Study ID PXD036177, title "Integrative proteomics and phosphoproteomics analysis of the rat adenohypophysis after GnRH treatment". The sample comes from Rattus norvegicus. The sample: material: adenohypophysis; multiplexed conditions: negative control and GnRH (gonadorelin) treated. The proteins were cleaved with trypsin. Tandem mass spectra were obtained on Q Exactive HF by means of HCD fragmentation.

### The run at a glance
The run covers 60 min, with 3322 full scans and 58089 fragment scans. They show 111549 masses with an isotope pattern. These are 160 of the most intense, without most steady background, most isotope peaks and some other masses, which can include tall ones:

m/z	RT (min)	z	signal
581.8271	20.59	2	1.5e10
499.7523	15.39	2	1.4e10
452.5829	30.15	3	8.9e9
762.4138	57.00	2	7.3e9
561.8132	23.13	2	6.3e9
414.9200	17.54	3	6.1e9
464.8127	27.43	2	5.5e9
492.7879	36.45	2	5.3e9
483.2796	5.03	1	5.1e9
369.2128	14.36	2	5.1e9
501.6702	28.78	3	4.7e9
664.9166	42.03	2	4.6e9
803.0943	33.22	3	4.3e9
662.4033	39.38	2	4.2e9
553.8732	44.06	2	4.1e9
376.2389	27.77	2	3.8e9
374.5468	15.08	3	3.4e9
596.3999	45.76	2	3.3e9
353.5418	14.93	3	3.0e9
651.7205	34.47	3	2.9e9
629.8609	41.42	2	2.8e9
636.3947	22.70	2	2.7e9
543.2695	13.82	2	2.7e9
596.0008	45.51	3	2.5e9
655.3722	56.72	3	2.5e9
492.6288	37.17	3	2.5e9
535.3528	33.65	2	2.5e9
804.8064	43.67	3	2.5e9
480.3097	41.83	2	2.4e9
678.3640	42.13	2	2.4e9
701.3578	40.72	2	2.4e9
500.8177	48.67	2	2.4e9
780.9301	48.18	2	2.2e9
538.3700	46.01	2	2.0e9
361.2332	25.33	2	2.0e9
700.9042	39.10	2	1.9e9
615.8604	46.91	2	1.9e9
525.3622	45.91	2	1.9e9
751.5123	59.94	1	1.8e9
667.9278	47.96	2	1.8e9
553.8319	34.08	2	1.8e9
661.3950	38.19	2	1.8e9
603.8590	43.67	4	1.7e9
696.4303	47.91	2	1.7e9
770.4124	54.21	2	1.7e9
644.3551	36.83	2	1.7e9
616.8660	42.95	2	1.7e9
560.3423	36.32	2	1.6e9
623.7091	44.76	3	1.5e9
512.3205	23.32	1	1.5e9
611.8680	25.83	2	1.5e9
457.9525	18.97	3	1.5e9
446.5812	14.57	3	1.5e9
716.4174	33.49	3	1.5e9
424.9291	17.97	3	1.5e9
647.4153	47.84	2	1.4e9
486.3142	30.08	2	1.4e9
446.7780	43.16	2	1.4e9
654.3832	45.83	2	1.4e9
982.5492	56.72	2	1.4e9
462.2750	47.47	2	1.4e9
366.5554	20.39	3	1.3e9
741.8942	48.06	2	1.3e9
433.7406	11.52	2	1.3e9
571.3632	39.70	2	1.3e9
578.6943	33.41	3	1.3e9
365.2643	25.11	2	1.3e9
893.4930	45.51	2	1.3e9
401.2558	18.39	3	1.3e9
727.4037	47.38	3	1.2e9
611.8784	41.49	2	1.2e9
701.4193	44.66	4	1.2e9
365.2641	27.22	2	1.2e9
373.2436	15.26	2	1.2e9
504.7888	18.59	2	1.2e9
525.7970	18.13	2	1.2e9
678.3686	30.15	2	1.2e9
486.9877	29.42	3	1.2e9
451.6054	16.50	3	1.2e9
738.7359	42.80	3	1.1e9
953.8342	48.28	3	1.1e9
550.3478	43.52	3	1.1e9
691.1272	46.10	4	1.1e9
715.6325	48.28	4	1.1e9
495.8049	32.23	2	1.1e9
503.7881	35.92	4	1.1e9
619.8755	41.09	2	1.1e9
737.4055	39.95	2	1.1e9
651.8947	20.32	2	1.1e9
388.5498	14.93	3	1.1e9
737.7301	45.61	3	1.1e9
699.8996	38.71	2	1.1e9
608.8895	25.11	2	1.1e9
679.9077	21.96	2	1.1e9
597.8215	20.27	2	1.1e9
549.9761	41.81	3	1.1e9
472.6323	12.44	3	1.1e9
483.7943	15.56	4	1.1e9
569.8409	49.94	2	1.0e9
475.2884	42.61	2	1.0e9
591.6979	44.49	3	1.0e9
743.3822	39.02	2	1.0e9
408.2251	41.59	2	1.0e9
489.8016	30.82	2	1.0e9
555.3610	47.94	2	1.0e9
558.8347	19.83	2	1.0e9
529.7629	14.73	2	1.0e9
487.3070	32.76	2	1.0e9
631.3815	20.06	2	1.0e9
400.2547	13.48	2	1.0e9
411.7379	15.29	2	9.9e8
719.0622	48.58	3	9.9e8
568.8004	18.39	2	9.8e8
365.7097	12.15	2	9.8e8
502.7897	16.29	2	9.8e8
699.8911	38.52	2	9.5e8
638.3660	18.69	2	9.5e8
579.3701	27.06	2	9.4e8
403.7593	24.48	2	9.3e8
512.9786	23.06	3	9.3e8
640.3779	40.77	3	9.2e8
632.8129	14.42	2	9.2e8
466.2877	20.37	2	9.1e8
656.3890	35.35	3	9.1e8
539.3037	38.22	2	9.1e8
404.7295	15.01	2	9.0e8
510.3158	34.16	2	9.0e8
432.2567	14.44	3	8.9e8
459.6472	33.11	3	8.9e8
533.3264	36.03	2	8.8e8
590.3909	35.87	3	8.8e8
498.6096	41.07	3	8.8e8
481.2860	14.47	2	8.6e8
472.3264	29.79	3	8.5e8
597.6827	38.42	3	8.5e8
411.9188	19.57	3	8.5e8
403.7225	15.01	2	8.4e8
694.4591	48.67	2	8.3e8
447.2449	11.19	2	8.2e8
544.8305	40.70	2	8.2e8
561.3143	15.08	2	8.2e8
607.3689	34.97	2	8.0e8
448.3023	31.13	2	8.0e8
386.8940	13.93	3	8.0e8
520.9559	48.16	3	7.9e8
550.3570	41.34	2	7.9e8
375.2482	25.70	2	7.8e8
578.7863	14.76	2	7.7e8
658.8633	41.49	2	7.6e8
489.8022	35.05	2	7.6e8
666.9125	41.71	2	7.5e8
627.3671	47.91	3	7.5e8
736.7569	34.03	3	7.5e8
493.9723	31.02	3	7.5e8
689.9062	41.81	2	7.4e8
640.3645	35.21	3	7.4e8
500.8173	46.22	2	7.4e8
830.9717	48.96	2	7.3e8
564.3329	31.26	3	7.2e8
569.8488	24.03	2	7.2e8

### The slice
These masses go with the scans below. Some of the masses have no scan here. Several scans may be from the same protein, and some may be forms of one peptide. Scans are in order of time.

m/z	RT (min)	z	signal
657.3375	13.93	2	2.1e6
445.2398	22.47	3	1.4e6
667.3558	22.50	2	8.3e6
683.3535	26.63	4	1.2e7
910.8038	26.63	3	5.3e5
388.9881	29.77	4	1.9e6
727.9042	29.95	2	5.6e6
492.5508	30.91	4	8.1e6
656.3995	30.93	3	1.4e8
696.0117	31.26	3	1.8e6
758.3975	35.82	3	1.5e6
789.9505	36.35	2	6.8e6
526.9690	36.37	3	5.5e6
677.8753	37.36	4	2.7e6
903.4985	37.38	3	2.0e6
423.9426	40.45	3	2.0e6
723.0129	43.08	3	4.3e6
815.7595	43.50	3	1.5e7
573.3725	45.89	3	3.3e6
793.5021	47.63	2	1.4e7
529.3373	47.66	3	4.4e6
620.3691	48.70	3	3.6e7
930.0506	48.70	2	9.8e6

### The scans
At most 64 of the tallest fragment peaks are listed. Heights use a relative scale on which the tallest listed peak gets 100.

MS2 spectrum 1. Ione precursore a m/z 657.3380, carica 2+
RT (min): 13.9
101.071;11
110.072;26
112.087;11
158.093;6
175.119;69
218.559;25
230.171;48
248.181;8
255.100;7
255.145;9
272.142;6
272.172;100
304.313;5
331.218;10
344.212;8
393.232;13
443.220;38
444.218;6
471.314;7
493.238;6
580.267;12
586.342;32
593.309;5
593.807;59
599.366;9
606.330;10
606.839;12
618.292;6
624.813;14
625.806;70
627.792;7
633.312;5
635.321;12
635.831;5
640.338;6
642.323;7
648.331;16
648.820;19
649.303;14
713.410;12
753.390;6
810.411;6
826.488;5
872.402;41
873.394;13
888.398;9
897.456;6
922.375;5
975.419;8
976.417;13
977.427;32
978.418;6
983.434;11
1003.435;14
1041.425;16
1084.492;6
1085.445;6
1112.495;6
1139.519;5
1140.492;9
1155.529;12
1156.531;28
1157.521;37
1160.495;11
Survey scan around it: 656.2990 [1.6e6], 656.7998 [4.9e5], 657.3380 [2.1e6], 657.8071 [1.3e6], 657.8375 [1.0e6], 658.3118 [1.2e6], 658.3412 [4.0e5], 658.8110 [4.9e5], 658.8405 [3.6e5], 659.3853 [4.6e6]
Likeliest peptide: [+229.1629]-TSTSFGSQNR
Confidence: fairly high
Ion assignments: 175.119 -> y1; 230.171 -> cleaved tag; 648.820 -> prec-NH3++; 648.331 -> prec-H2O++; 112.087 -> R-NH3 immonium; 101.071 -> Q immonium; 606.330 -> b4; 331.218 -> b1; 897.456 -> b7; 158.093 -> y1-NH3; 810.411 -> b6; 753.390 -> b5

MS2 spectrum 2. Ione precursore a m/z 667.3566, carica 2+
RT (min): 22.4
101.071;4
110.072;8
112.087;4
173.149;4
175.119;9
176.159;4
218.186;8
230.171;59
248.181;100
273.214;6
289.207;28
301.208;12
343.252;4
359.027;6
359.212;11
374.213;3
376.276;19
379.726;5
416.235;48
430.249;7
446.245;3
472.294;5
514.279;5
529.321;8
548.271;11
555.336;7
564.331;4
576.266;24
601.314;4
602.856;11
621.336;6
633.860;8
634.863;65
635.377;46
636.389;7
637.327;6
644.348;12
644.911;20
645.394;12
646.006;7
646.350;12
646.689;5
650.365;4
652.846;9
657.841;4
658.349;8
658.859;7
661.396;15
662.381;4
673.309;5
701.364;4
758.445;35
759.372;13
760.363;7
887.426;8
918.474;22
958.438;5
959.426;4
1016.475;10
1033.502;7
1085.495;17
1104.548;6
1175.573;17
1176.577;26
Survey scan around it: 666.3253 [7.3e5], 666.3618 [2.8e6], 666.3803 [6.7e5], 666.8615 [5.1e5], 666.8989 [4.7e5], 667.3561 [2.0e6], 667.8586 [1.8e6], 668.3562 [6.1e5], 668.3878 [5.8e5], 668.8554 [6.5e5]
Likeliest peptide: [+229.1629]-ADC[+57.0215]PPGMK[+229.1629]
Confidence: high
Ion assignments: 230.171 -> cleaved tag; 416.235 -> b2; 758.445 -> y5; 576.266 -> b3; 918.474 -> y6; 376.276 -> y1; 661.396 -> y4; 301.208 -> b1; 548.271 -> a3; 1016.475 -> y7-NH3; 658.349 -> prec-H2O++; 1033.502 -> y7; 273.214 -> a1; 379.726 -> y5++; 958.438 -> b7

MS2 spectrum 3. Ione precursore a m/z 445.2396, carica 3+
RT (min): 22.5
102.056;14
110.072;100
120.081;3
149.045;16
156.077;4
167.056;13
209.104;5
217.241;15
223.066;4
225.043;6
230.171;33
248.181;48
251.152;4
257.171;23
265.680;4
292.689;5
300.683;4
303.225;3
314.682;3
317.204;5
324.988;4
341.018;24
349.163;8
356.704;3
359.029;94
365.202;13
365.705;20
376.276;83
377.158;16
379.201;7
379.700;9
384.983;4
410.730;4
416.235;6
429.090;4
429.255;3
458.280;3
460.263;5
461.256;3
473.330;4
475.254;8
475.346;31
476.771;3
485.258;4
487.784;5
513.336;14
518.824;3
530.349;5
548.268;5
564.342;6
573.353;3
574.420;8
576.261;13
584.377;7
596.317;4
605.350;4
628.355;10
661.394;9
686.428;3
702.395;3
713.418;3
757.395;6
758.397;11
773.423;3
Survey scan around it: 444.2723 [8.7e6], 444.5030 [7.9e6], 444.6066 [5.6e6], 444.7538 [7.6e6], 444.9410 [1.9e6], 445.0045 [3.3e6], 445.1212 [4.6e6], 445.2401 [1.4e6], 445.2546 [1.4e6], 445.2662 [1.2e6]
Same neutral mass as scan 2, in a different charge state and at about the same time. Recurring here: that scan's b2, b3, y1 and y4.
Likeliest peptide: [+229.1629]-ADC[+57.0215]PPGMK[+229.1629]
Confidence: fairly high
Ion assignments: 376.276 -> y1; 230.171 -> cleaved tag; 576.261 -> b3; 661.394 -> y4; 564.342 -> y3; 416.235 -> b2; 548.268 -> a3

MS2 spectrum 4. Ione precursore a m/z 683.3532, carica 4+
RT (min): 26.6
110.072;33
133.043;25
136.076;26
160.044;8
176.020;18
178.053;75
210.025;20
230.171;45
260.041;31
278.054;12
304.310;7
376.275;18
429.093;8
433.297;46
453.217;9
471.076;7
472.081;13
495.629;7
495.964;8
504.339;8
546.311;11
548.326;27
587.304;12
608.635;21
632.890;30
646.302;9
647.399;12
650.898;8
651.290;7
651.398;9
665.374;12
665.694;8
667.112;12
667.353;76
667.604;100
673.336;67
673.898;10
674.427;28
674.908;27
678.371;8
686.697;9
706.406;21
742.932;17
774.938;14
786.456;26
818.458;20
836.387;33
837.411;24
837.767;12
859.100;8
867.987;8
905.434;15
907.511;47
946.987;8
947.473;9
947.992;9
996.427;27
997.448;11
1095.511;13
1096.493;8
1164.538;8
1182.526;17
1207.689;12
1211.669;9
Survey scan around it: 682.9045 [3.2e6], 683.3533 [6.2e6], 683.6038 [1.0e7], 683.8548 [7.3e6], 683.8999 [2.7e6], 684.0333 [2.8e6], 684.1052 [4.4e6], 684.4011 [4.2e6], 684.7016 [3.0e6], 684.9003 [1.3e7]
Likeliest peptide: [+229.1629]-EQADYC[+57.0215]VSHM[+15.9949]K[+229.1629]PYVDGK[+229.1629]
Confidence: high
Ion assignments: 667.604 -> prec-CH4SO++++ iso1; 667.353 -> prec-CH4SO++++; 673.336 -> b4; 907.511 -> y6; 433.297 -> y2; 230.171 -> cleaved tag; 836.387 -> b5; 110.072 -> H immonium; 632.890 -> y7++; 548.326 -> y3; 996.427 -> b6; 136.076 -> Y immonium; 786.456 -> y10-CH4SO++; 133.043 -> C(cam) immonium; 608.635 -> b11+++; 706.406 -> y8++; 818.458 -> y10++; 376.275 -> y1; 742.932 -> y9-CH4SO++; 1182.526 -> b8; 774.938 -> y9++; 1095.511 -> b7; 647.399 -> y4; 947.992 -> y12++; 686.697 -> y13+++; 867.987 -> y11++; 1164.538 -> b8-H2O; 651.290 -> b9-H2O++

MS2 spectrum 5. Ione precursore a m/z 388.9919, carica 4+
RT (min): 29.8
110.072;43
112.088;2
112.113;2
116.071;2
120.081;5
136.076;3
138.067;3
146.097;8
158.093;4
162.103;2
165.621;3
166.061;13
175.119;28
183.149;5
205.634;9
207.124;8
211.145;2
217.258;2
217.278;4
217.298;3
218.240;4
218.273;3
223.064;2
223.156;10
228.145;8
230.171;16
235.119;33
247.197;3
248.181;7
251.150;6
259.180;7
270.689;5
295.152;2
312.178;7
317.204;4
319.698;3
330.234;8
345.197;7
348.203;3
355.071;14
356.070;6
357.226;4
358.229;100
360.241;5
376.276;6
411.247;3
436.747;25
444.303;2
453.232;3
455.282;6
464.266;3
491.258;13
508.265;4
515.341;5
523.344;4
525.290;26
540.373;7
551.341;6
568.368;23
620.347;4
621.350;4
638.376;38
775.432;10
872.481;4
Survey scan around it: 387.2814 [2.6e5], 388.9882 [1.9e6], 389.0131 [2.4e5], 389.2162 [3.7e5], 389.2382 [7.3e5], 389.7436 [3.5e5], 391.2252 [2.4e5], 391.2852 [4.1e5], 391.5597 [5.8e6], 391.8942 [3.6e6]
Likeliest peptide: [+229.1629]-QPLLPHINVHR
Confidence: fairly high
Ion assignments: 358.229 -> b1; 110.072 -> H immonium; 638.376 -> y5; 235.119 -> int PH; 175.119 -> y1; 525.290 -> y4; 436.747 -> y7++; 568.368 -> b3; 230.171 -> cleaved tag; 775.432 -> y6; 223.156 -> int HI-CO; 207.124 -> int PH-CO; 330.234 -> a1; 312.178 -> y2; 540.373 -> a3; 251.150 -> int HI; 455.282 -> b2; 551.341 -> b3-NH3; 183.149 -> int PL-CO; 158.093 -> y1-NH3; 872.481 -> y7; 621.350 -> y5-NH3; 508.265 -> y4-NH3; 348.203 -> int LPH; 411.247 -> y3; 464.266 -> int HINV; 211.145 -> int PL; 112.088 -> R-NH3 immonium; 295.152 -> y2-NH3

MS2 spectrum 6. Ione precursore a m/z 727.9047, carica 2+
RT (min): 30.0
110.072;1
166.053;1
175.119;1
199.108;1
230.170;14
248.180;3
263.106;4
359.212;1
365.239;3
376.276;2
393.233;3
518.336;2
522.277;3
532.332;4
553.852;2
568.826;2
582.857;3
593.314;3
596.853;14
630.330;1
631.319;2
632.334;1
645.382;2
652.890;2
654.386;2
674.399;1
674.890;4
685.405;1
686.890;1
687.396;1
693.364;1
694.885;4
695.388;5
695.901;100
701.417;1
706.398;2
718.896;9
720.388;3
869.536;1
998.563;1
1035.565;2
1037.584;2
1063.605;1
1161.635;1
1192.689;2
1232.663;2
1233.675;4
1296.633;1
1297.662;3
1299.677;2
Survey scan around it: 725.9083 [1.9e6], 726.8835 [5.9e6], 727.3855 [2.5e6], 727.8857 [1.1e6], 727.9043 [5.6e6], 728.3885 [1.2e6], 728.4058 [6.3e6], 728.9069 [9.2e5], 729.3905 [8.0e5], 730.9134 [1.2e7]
Likeliest peptide: [+229.1629]-YEALK[+229.1629]EPM[+15.9949]
Confidence: high
Ion assignments: 695.901 -> prec-CH4SO++; 596.853 -> b6++; 230.170 -> cleaved tag; 718.896 -> prec-H2O++; 263.106 -> y2; 532.332 -> b5++; 393.233 -> b1; 522.277 -> b2; 365.239 -> a1; 593.314 -> b3; 706.398 -> b4; 645.382 -> b7++; 1192.689 -> b6; 869.536 -> y6-CH4SO; 166.053 -> y1; 685.405 -> y4-CH4SO; 199.108 -> y2-CH4SO

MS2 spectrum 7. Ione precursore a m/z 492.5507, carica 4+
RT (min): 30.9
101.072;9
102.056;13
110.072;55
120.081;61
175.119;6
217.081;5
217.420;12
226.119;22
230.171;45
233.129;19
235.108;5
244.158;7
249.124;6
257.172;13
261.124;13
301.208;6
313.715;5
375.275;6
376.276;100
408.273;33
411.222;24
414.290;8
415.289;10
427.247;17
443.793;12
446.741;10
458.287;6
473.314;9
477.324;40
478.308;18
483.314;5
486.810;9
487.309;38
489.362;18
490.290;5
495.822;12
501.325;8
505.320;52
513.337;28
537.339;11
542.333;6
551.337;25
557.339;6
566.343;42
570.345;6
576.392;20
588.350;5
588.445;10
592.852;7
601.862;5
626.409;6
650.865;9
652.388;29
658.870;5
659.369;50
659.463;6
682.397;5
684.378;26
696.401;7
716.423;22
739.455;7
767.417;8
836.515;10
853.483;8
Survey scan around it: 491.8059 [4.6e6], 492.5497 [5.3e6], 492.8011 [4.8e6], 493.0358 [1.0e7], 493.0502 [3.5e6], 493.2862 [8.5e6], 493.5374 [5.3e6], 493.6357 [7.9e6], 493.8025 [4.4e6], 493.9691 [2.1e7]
Likeliest peptide: [+229.1629]-ALSSEGK[+229.1629]PYVTK[+229.1629]
Confidence: high
Ion assignments: 376.276 -> y1; 230.171 -> cleaved tag; 566.343 -> b7++; 477.324 -> y2; 576.392 -> y3; 102.056 -> E immonium; 836.515 -> y5; 414.290 -> b2; 501.325 -> b3; 739.455 -> y4; 696.401 -> b9++; 557.339 -> b7-H2O++; 301.208 -> b1; 570.345 -> b4-H2O; 588.350 -> b4; 483.314 -> b3-H2O

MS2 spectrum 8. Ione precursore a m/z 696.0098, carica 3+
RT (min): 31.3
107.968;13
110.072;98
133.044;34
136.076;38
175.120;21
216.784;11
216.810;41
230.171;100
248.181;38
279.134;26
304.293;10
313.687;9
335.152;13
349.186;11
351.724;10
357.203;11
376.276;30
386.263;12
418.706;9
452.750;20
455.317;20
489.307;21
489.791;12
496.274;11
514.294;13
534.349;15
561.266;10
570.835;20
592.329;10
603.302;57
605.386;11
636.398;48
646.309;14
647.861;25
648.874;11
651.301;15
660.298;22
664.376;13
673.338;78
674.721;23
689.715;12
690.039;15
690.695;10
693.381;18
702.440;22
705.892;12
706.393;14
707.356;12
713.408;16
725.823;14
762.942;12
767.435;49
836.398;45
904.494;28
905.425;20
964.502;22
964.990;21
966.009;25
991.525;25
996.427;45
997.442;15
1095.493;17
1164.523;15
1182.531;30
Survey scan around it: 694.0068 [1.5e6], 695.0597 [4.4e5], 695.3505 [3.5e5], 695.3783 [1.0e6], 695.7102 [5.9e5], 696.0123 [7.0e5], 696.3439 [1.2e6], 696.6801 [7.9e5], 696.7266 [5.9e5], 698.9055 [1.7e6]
Compared with scan 4, the neutral mass is about 644.38 Da lighter. The peaks in common include that scan's b4, b5, b6, b7 and b8. Moved by the same mass, divided by the ion's charge: that scan's y9++ to 452.750 (y5++ here).
Likeliest peptide: [+229.1629]-EQADYC[+57.0215]VSHMK[+229.1629]PY
Confidence: high
Ion assignments: 230.171 -> cleaved tag; 110.072 -> H immonium; 673.338 -> b4; 767.435 -> y4; 636.398 -> y3; 836.398 -> b5; 996.427 -> b6; 136.076 -> Y immonium; 133.044 -> C(cam) immonium; 1182.531 -> b8; 904.494 -> y5; 279.134 -> y2; 991.525 -> y6; 660.298 -> b9++; 489.307 -> int MK[+229.1629]; 452.750 -> y5++; 455.317 -> int K[+229.1629]P; 1095.493 -> b7; 1164.523 -> b8-H2O; 651.301 -> b9-H2O++; 725.823 -> b10++; 707.356 -> y9++

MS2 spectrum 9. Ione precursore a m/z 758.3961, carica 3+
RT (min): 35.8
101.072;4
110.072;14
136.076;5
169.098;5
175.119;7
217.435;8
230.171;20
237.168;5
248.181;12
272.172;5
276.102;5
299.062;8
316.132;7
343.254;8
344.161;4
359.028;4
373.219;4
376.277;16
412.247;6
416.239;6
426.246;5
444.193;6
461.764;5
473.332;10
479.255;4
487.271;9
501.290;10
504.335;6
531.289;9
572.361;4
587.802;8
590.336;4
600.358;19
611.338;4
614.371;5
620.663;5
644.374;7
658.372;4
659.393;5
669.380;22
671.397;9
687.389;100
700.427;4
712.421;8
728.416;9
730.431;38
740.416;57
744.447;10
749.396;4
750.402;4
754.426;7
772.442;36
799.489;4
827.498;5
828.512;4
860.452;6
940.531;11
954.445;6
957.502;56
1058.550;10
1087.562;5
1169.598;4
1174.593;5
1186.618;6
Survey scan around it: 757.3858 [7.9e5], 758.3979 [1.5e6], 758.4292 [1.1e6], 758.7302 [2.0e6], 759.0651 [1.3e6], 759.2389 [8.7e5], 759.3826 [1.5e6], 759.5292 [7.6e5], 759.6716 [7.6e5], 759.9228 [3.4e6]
Likeliest peptide: [+229.1629]-VGDLGTPAM[+15.9949]QTPSEISATPR
Confidence: high
Ion assignments: 957.502 -> y9; 772.442 -> b6; 230.171 -> cleaved tag; 940.531 -> b8; 1058.550 -> y10; 501.290 -> b3; 744.447 -> a6; 671.397 -> b5; 531.289 -> y5; 316.132 -> int PAM[+15.9949]; 175.119 -> y1; 754.426 -> b6-H2O; 644.374 -> y6; 860.452 -> y8; 444.193 -> int PAM[+15.9949]Q; 1186.618 -> y11; 426.246 -> y4-H2O; 1087.562 -> b9; 614.371 -> b4; 272.172 -> y2; 479.255 -> y9++; 373.219 -> y3; 101.072 -> Q immonium

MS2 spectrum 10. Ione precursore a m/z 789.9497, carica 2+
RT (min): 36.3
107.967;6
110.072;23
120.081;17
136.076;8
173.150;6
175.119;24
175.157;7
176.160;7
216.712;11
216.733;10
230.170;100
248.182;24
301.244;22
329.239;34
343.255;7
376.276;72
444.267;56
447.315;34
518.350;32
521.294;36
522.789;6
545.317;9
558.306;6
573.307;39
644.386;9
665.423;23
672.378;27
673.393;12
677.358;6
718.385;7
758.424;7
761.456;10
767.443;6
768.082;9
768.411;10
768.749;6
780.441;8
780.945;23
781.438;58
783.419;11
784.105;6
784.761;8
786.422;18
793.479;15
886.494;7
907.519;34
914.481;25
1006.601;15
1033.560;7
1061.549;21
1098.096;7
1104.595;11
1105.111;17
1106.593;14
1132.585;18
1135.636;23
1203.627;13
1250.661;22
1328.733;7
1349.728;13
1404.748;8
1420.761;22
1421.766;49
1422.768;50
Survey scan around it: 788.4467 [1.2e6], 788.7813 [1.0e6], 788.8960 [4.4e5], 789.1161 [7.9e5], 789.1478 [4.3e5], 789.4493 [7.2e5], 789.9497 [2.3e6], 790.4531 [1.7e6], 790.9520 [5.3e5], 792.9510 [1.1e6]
Likeliest peptide: [+229.1629]-VN[+0.9840]EVNQFAAK[+229.1629]
Confidence: high
Ion assignments: 230.170 -> cleaved tag; 376.276 -> y1; 781.438 -> prec-NH3++; 444.267 -> b2; 573.307 -> b3; 329.239 -> b1; 447.315 -> y2; 907.519 -> y6; 518.350 -> y3; 672.378 -> b4; 914.481 -> b6; 1135.636 -> y8; 665.423 -> y4; 780.945 -> prec-H2O++; 1250.661 -> y9; 301.244 -> a1; 1061.549 -> b7; 786.422 -> b5; 1132.585 -> b8; 120.081 -> F immonium; 793.479 -> y5; 1203.627 -> b9; 1104.595 -> a8; 768.411 -> b5-H2O; 644.386 -> a4; 545.317 -> a3; 758.424 -> a5; 1033.560 -> a7

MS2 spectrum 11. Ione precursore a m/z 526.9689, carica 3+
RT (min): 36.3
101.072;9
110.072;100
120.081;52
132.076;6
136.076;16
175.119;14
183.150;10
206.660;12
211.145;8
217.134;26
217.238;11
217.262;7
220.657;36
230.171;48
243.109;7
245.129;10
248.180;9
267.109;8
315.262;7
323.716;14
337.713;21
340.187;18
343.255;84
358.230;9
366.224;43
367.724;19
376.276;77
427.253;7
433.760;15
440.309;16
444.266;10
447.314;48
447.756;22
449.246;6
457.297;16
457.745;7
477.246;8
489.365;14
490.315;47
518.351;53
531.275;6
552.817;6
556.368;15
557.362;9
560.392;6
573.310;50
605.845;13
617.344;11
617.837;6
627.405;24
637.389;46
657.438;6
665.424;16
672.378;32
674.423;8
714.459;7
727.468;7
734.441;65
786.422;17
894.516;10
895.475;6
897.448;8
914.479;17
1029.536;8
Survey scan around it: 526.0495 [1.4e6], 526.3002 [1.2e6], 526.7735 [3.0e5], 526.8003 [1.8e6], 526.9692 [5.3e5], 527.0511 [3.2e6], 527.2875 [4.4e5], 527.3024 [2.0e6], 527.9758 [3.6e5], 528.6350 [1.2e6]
Same neutral mass as scan 10, at another charge and at about the same time. Shared peaks include that scan's b3, b4, b5, b6, y1, y2, y3 and y4.
Likeliest peptide: [+229.1629]-VN[+0.9840]EVNQFAAK[+229.1629]
Confidence: high
Ion assignments: 376.276 -> y1; 518.351 -> y3; 120.081 -> F immonium; 573.310 -> b3; 230.171 -> cleaved tag; 447.314 -> y2; 672.378 -> b4; 786.422 -> b5; 914.479 -> b6; 665.424 -> y4; 444.266 -> b2; 101.072 -> Q immonium; 897.448 -> b6-NH3

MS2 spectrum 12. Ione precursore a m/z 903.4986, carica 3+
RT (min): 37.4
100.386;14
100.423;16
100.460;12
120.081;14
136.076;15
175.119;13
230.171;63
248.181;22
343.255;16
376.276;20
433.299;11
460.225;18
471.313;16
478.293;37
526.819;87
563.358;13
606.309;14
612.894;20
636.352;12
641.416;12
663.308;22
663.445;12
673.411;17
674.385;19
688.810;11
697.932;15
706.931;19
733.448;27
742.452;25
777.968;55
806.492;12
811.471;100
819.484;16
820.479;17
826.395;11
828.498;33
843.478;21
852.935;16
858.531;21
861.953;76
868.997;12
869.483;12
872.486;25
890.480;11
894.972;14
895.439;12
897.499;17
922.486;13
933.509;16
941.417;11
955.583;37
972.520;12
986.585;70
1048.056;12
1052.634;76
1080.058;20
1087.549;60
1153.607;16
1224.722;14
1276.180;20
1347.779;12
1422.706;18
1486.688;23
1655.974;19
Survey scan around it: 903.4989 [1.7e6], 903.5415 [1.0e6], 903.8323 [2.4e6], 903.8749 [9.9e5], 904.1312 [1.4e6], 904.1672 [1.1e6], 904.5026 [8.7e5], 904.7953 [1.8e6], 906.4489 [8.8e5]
Likeliest peptide: [+229.1629]-LQVASDEN[+0.9840]YK[+229.1629]DPTNLQGK[+229.1629]
Confidence: high
Ion assignments: 811.471 -> y10++; 861.953 -> b11++; 986.585 -> y7; 230.171 -> cleaved tag; 1087.549 -> b8; 843.478 -> b6; 376.276 -> y1; 897.499 -> prec-H2O+++; 343.255 -> b1; 471.313 -> b2; 933.509 -> y12++; 136.076 -> Y immonium; 972.520 -> b7; 641.416 -> b4; 636.352 -> int N[+0.9840]YK[+229.1629]; 433.299 -> y2

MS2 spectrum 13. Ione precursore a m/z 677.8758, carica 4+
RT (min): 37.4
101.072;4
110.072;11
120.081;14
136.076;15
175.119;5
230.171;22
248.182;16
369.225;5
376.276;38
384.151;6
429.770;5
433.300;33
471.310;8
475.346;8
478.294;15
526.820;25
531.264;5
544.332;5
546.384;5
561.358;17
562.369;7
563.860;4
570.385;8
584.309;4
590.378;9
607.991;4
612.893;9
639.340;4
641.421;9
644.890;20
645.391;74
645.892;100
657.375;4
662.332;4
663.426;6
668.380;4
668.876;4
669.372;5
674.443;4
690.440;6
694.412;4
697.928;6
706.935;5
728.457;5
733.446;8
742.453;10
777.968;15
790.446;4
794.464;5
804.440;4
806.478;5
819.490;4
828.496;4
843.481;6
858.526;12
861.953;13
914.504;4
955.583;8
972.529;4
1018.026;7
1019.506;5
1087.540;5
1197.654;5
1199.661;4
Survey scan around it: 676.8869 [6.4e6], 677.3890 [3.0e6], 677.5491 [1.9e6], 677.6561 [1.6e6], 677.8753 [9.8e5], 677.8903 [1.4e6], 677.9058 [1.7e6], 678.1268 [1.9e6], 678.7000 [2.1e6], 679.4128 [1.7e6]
Same neutral mass as scan 12, in a different charge state and at about the same time. Recurring here: scan 12's b2, b4, b6, b7, b8, b11++, y1 and y2.
Likeliest peptide: [+229.1629]-LQVASDEN[+0.9840]YK[+229.1629]DPTNLQGK[+229.1629]
Confidence: high
Ion assignments: 376.276 -> y1; 433.300 -> y2; 230.171 -> cleaved tag; 561.358 -> y3; 136.076 -> Y immonium; 861.953 -> b11++; 641.421 -> b4; 570.385 -> b3; 471.310 -> b2; 1018.026 -> b14++; 843.481 -> b6; 544.332 -> y3-NH3; 728.457 -> b5; 1087.540 -> b8; 101.072 -> Q immonium; 972.529 -> b7; 674.443 -> y4; 804.440 -> b10++

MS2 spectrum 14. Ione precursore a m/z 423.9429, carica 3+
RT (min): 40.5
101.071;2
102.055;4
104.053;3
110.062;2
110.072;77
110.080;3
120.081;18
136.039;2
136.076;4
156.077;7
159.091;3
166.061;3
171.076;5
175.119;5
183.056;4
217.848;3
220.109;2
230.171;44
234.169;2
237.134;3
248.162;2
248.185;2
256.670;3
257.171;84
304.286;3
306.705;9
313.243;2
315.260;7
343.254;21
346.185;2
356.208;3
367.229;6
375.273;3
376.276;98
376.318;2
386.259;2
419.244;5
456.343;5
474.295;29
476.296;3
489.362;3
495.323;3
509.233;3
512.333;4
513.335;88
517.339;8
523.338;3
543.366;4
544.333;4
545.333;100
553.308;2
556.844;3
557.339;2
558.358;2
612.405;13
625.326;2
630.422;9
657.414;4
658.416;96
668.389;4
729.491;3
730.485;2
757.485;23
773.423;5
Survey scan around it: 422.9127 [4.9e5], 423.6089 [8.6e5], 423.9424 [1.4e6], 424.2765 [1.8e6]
Likeliest peptide: [+229.1629]-LMALVHK[+229.1629]
Confidence: high
Ion assignments: 545.333 -> b3; 376.276 -> y1; 658.416 -> b4; 513.335 -> y2; 257.171 -> y2++; 110.072 -> H immonium; 230.171 -> cleaved tag; 474.295 -> b2; 757.485 -> b5; 343.254 -> b1; 612.405 -> y3; 306.705 -> y3++; 630.422 -> a4; 517.339 -> a3; 315.260 -> a1; 729.491 -> a5; 237.134 -> int VH; 104.053 -> M immonium; 495.323 -> y2-H2O

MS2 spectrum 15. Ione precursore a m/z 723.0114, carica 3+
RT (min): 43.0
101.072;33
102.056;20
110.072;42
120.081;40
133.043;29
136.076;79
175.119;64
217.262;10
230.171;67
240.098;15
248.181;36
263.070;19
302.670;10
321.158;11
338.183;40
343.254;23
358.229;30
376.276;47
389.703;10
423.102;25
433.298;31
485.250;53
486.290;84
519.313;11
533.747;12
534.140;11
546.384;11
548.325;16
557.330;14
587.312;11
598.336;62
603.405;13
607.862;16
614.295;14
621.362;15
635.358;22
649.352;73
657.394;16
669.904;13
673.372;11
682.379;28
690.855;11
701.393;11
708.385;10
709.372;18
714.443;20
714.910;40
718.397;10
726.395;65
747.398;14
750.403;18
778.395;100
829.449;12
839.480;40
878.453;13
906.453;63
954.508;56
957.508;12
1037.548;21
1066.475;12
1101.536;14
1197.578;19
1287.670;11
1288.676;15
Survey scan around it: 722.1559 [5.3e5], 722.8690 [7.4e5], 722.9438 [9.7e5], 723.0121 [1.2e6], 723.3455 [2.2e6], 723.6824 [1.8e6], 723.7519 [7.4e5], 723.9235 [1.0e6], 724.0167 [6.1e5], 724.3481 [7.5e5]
Likeliest peptide: [+229.1629]-QQYEQC[+57.0215]M[+15.9949]DLQLFYR
Confidence: high
Ion assignments: 778.395 -> b4; 486.290 -> b2; 136.076 -> Y immonium; 649.352 -> b3; 230.171 -> cleaved tag; 726.395 -> y5; 175.119 -> y1; 906.453 -> b5; 598.336 -> y4; 954.508 -> y7; 485.250 -> y3; 338.183 -> y2; 120.081 -> F immonium; 839.480 -> y6; 101.072 -> Q immonium; 358.229 -> b1; 133.043 -> C(cam) immonium; 423.102 -> int C[+57.0215]M[+15.9949]D; 1037.548 -> y8-CH4SO; 102.056 -> E immonium; 1197.578 -> y9-CH4SO; 263.070 -> int M[+15.9949]D; 750.403 -> a4; 709.372 -> y5-NH3; 621.362 -> a3; 1101.536 -> y8; 878.453 -> a5; 1066.475 -> b6; 321.158 -> y2-NH3

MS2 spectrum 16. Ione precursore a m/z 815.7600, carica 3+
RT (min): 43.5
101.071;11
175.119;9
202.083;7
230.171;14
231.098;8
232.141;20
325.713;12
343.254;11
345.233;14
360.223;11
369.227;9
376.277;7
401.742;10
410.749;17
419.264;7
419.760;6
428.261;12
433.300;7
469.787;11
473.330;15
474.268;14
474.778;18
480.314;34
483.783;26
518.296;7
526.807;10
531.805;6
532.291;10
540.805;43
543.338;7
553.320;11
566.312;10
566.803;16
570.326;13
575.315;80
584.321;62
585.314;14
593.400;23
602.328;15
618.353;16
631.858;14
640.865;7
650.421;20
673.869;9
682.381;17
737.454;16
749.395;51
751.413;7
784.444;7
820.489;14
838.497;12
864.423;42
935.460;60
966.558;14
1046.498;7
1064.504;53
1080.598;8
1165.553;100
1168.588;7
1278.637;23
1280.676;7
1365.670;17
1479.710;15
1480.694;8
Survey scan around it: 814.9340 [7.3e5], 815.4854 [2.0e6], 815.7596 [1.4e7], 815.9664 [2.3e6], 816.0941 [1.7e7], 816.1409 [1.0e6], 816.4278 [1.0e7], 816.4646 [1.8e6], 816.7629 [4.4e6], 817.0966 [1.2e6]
Likeliest peptide: [+229.1629]-LHLGSTQNSLTEADFQELGR
Confidence: high
Ion assignments: 1165.553 -> y10; 575.315 -> b9-H2O++; 584.321 -> b9++; 935.460 -> y8; 1064.504 -> y9; 749.395 -> y6; 540.805 -> b8++; 864.423 -> y7; 480.314 -> b2; 483.783 -> b7++; 1278.637 -> y11; 593.400 -> b3; 232.141 -> y2; 650.421 -> b4; 474.778 -> b7-H2O++; 410.749 -> b6-H2O++; 1365.670 -> y12; 682.381 -> b11-H2O++; 737.454 -> b5; 602.328 -> y5; 1479.710 -> y13; 966.558 -> b7; 474.268 -> y4; 230.171 -> cleaved tag; 820.489 -> b6-H2O; 631.858 -> b10-H2O++; 838.497 -> b6; 325.713 -> b4++; 101.071 -> Q immonium; 360.223 -> b5-H2O++; 343.254 -> b1; 532.291 -> b8-NH3++; 175.119 -> y1; 369.227 -> b5++; 1080.598 -> b8; 231.098 -> int TE; 202.083 -> int NS; 1046.498 -> y9-H2O; 640.865 -> b10++; 531.805 -> b8-H2O++

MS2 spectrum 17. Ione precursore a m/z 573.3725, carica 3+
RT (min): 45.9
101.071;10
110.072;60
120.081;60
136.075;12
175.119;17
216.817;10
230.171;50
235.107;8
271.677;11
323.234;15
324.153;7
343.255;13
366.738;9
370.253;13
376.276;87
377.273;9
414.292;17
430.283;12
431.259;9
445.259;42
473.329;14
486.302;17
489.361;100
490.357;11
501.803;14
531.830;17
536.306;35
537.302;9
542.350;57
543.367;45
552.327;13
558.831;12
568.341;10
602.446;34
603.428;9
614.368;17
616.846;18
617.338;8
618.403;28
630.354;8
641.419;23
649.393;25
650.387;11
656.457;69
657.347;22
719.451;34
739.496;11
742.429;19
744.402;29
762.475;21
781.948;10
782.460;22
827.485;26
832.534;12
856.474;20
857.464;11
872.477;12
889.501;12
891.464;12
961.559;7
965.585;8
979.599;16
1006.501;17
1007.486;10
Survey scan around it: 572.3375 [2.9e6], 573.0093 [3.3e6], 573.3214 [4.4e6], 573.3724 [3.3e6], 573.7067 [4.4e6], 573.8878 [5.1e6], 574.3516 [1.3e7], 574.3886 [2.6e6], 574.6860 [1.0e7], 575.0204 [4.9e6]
Likeliest peptide: [+229.1629]-SLILPPEHILK[+229.1629]
Confidence: high
Ion assignments: 489.361 -> y2; 376.276 -> y1; 656.457 -> b4; 110.072 -> H immonium; 230.171 -> cleaved tag; 543.367 -> b3; 602.446 -> y3; 531.830 -> y7++; 979.599 -> b7; 370.253 -> y4++; 832.534 -> b6-H2O; 558.831 -> b8++; 430.283 -> b2; 739.496 -> y4; 965.585 -> y6; 324.153 -> int PPE

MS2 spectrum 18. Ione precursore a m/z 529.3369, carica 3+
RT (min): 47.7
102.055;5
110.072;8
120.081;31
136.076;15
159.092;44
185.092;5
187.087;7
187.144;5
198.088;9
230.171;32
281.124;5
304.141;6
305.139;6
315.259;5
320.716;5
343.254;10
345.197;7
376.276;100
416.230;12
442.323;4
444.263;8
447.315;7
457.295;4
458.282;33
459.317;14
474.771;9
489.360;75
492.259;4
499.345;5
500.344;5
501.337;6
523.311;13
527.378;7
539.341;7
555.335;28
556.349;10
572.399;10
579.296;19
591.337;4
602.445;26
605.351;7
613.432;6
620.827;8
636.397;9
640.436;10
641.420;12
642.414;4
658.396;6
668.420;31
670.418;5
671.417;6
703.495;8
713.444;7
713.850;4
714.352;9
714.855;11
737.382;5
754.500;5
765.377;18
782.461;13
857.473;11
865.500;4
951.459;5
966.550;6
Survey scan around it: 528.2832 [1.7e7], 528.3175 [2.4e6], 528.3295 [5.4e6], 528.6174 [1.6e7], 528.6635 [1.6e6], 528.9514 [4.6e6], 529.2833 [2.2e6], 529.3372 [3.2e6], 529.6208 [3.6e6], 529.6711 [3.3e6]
Likeliest peptide: [+229.1629]-LDPINTTLLK[+229.1629]
Confidence: high
Ion assignments: 376.276 -> y1; 489.360 -> y2; 458.282 -> b2; 230.171 -> cleaved tag; 668.420 -> b4; 555.335 -> b3; 602.445 -> y3; 782.461 -> b5; 556.349 -> y8-NH3++; 343.254 -> b1; 703.495 -> y4; 966.550 -> b7-H2O; 315.259 -> a1; 865.500 -> b6-H2O

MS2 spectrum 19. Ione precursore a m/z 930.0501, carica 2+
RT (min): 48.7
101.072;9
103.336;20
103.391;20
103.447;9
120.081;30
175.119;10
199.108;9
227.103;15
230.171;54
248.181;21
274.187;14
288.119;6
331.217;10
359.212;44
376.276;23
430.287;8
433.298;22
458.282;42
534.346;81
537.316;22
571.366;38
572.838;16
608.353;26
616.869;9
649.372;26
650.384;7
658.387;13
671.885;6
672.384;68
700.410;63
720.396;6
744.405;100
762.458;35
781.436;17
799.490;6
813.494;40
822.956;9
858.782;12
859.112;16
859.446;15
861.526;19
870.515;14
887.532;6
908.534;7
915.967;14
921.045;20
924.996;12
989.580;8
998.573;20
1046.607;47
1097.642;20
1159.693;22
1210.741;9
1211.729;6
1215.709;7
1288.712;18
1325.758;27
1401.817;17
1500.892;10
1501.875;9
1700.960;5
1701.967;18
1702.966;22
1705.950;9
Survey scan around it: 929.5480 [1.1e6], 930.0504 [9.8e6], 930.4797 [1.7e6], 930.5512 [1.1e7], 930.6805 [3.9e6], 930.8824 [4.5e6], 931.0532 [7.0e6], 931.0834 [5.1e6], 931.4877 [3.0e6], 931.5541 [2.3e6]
Likeliest peptide: [+229.1629]-EVLELGQVLDTGK[+229.1629]
Confidence: high
Ion assignments: 534.346 -> y3; 700.410 -> b4; 230.171 -> cleaved tag; 1046.607 -> y8; 359.212 -> b1; 458.282 -> b2; 813.494 -> b5; 571.366 -> b3; 762.458 -> y5; 1325.758 -> b10; 649.372 -> y4; 376.276 -> y1; 1159.693 -> y9; 433.298 -> y2; 921.045 -> prec-H2O++; 1097.642 -> b8; 998.573 -> b7; 861.526 -> y6; 1401.817 -> y11; 870.515 -> b6; 331.217 -> a1; 1500.892 -> y12; 101.072 -> Q immonium; 430.287 -> a2; 989.580 -> y7

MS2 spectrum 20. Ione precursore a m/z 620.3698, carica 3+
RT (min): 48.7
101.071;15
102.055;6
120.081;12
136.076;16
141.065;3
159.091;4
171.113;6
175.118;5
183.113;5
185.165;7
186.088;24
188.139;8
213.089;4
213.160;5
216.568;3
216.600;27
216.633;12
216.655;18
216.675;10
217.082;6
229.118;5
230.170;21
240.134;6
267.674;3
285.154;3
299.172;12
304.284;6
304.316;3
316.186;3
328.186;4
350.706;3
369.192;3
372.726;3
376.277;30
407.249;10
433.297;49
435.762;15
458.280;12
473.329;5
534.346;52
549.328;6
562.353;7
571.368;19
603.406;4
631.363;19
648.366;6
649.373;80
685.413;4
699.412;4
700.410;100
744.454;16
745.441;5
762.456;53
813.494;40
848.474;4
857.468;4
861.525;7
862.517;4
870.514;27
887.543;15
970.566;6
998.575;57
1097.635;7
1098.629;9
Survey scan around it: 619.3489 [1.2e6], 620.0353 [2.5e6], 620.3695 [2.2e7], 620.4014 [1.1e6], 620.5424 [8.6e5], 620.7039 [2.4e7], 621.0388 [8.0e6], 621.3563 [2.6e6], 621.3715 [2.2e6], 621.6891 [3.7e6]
Same neutral mass as scan 19, at another charge and at about the same time. Shared peaks include scan 19's b7, b8, y1, y2, y3, y4, y5 and y6.
Likeliest peptide: [+229.1629]-EVLELGQVLDTGK[+229.1629]
Confidence: high
Ion assignments: 700.410 -> b4; 649.373 -> y4; 998.575 -> b7; 762.456 -> y5; 534.346 -> y3; 433.297 -> y2; 813.494 -> b5; 376.277 -> y1; 870.514 -> b6; 186.088 -> int GQ; 230.170 -> cleaved tag; 571.368 -> b3; 631.363 -> y4-H2O; 101.071 -> Q immonium; 458.280 -> b2; 299.172 -> int LGQ; 1098.629 -> b8 iso1; 861.525 -> y6; 1097.635 -> b8; 185.165 -> int VL-CO; 171.113 -> int LG; 217.082 -> int DT; 102.055 -> E immonium; 213.160 -> int VL; 229.118 -> int LD; 328.186 -> int VLD; 316.186 -> y4-H2O++; 372.726 -> y5-H2O++; 267.674 -> y3++; 285.154 -> int GQV

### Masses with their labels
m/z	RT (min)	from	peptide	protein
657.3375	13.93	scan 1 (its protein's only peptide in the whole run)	[+229.1629]-TSTSFGSQNR	Samd4a (rests on one peptide)
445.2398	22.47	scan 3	[+229.1629]-ADC[+57.0215]PPGMK[+229.1629]	Fhip2a
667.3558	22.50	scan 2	[+229.1629]-ADC[+57.0215]PPGMK[+229.1629]	Fhip2a
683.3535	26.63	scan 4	[+229.1629]-EQADYC[+57.0215]VSHM[+15.9949]K[+229.1629]PYVDGK[+229.1629]	Sptan1
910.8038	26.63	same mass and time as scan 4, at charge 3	[+229.1629]-EQADYC[+57.0215]VSHM[+15.9949]K[+229.1629]PYVDGK[+229.1629]	Sptan1
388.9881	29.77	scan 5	[+229.1629]-QPLLPHINVHR	Fhip2a
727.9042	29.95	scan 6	[+229.1629]-YEALK[+229.1629]EPM[+15.9949]	Sptan1
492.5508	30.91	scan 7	[+229.1629]-ALSSEGK[+229.1629]PYVTK[+229.1629]	Sptan1
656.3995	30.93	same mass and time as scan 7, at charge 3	[+229.1629]-ALSSEGK[+229.1629]PYVTK[+229.1629]	Sptan1
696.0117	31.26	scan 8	[+229.1629]-EQADYC[+57.0215]VSHMK[+229.1629]PY	Sptan1
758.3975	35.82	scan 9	[+229.1629]-VGDLGTPAM[+15.9949]QTPSEISATPR	Nop2
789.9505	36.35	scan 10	[+229.1629]-VN[+0.9840]EVNQFAAK[+229.1629]	Sptan1
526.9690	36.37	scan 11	[+229.1629]-VN[+0.9840]EVNQFAAK[+229.1629]	Sptan1
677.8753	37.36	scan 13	[+229.1629]-LQVASDEN[+0.9840]YK[+229.1629]DPTNLQGK[+229.1629]	Sptan1
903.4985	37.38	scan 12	[+229.1629]-LQVASDEN[+0.9840]YK[+229.1629]DPTNLQGK[+229.1629]	Sptan1
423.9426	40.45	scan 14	[+229.1629]-LMALVHK[+229.1629]	Xpnpep3
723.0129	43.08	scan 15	[+229.1629]-QQYEQC[+57.0215]M[+15.9949]DLQLFYR	Sptan1
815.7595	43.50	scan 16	[+229.1629]-LHLGSTQNSLTEADFQELGR	a variant or close relative of Vps4a
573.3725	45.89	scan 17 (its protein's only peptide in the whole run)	[+229.1629]-SLILPPEHILK[+229.1629]	St7l (or a close relative) (rests on one peptide)
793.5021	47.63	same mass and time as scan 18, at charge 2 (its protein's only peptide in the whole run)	[+229.1629]-LDPINTTLLK[+229.1629]	Ndrg3 (rests on one peptide)
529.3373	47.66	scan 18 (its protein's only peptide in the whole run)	[+229.1629]-LDPINTTLLK[+229.1629]	Ndrg3 (rests on one peptide)
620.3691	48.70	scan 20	[+229.1629]-EVLELGQVLDTGK[+229.1629]	Cnpy4
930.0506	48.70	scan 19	[+229.1629]-EVLELGQVLDTGK[+229.1629]	Cnpy4

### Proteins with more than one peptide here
- Scans 2, 3 and 5: 2 peptides of FHF complex subunit HOOK interacting protein 2A (Fhip2a, D4A3I5). These scans cover residues 129-136 and 152-162 of its 796 residues.
- Scans 4, 6, 7, 8, 10, 11, 12, 13 and 15: 7 peptides of Spectrin alpha chain, non-erythrocytic 1 (Sptan1, P16086). These scans cover residues 64-81, 205-214, 461-474, 766-773, 2415-2426 and 2436-2452 of its 2472 residues.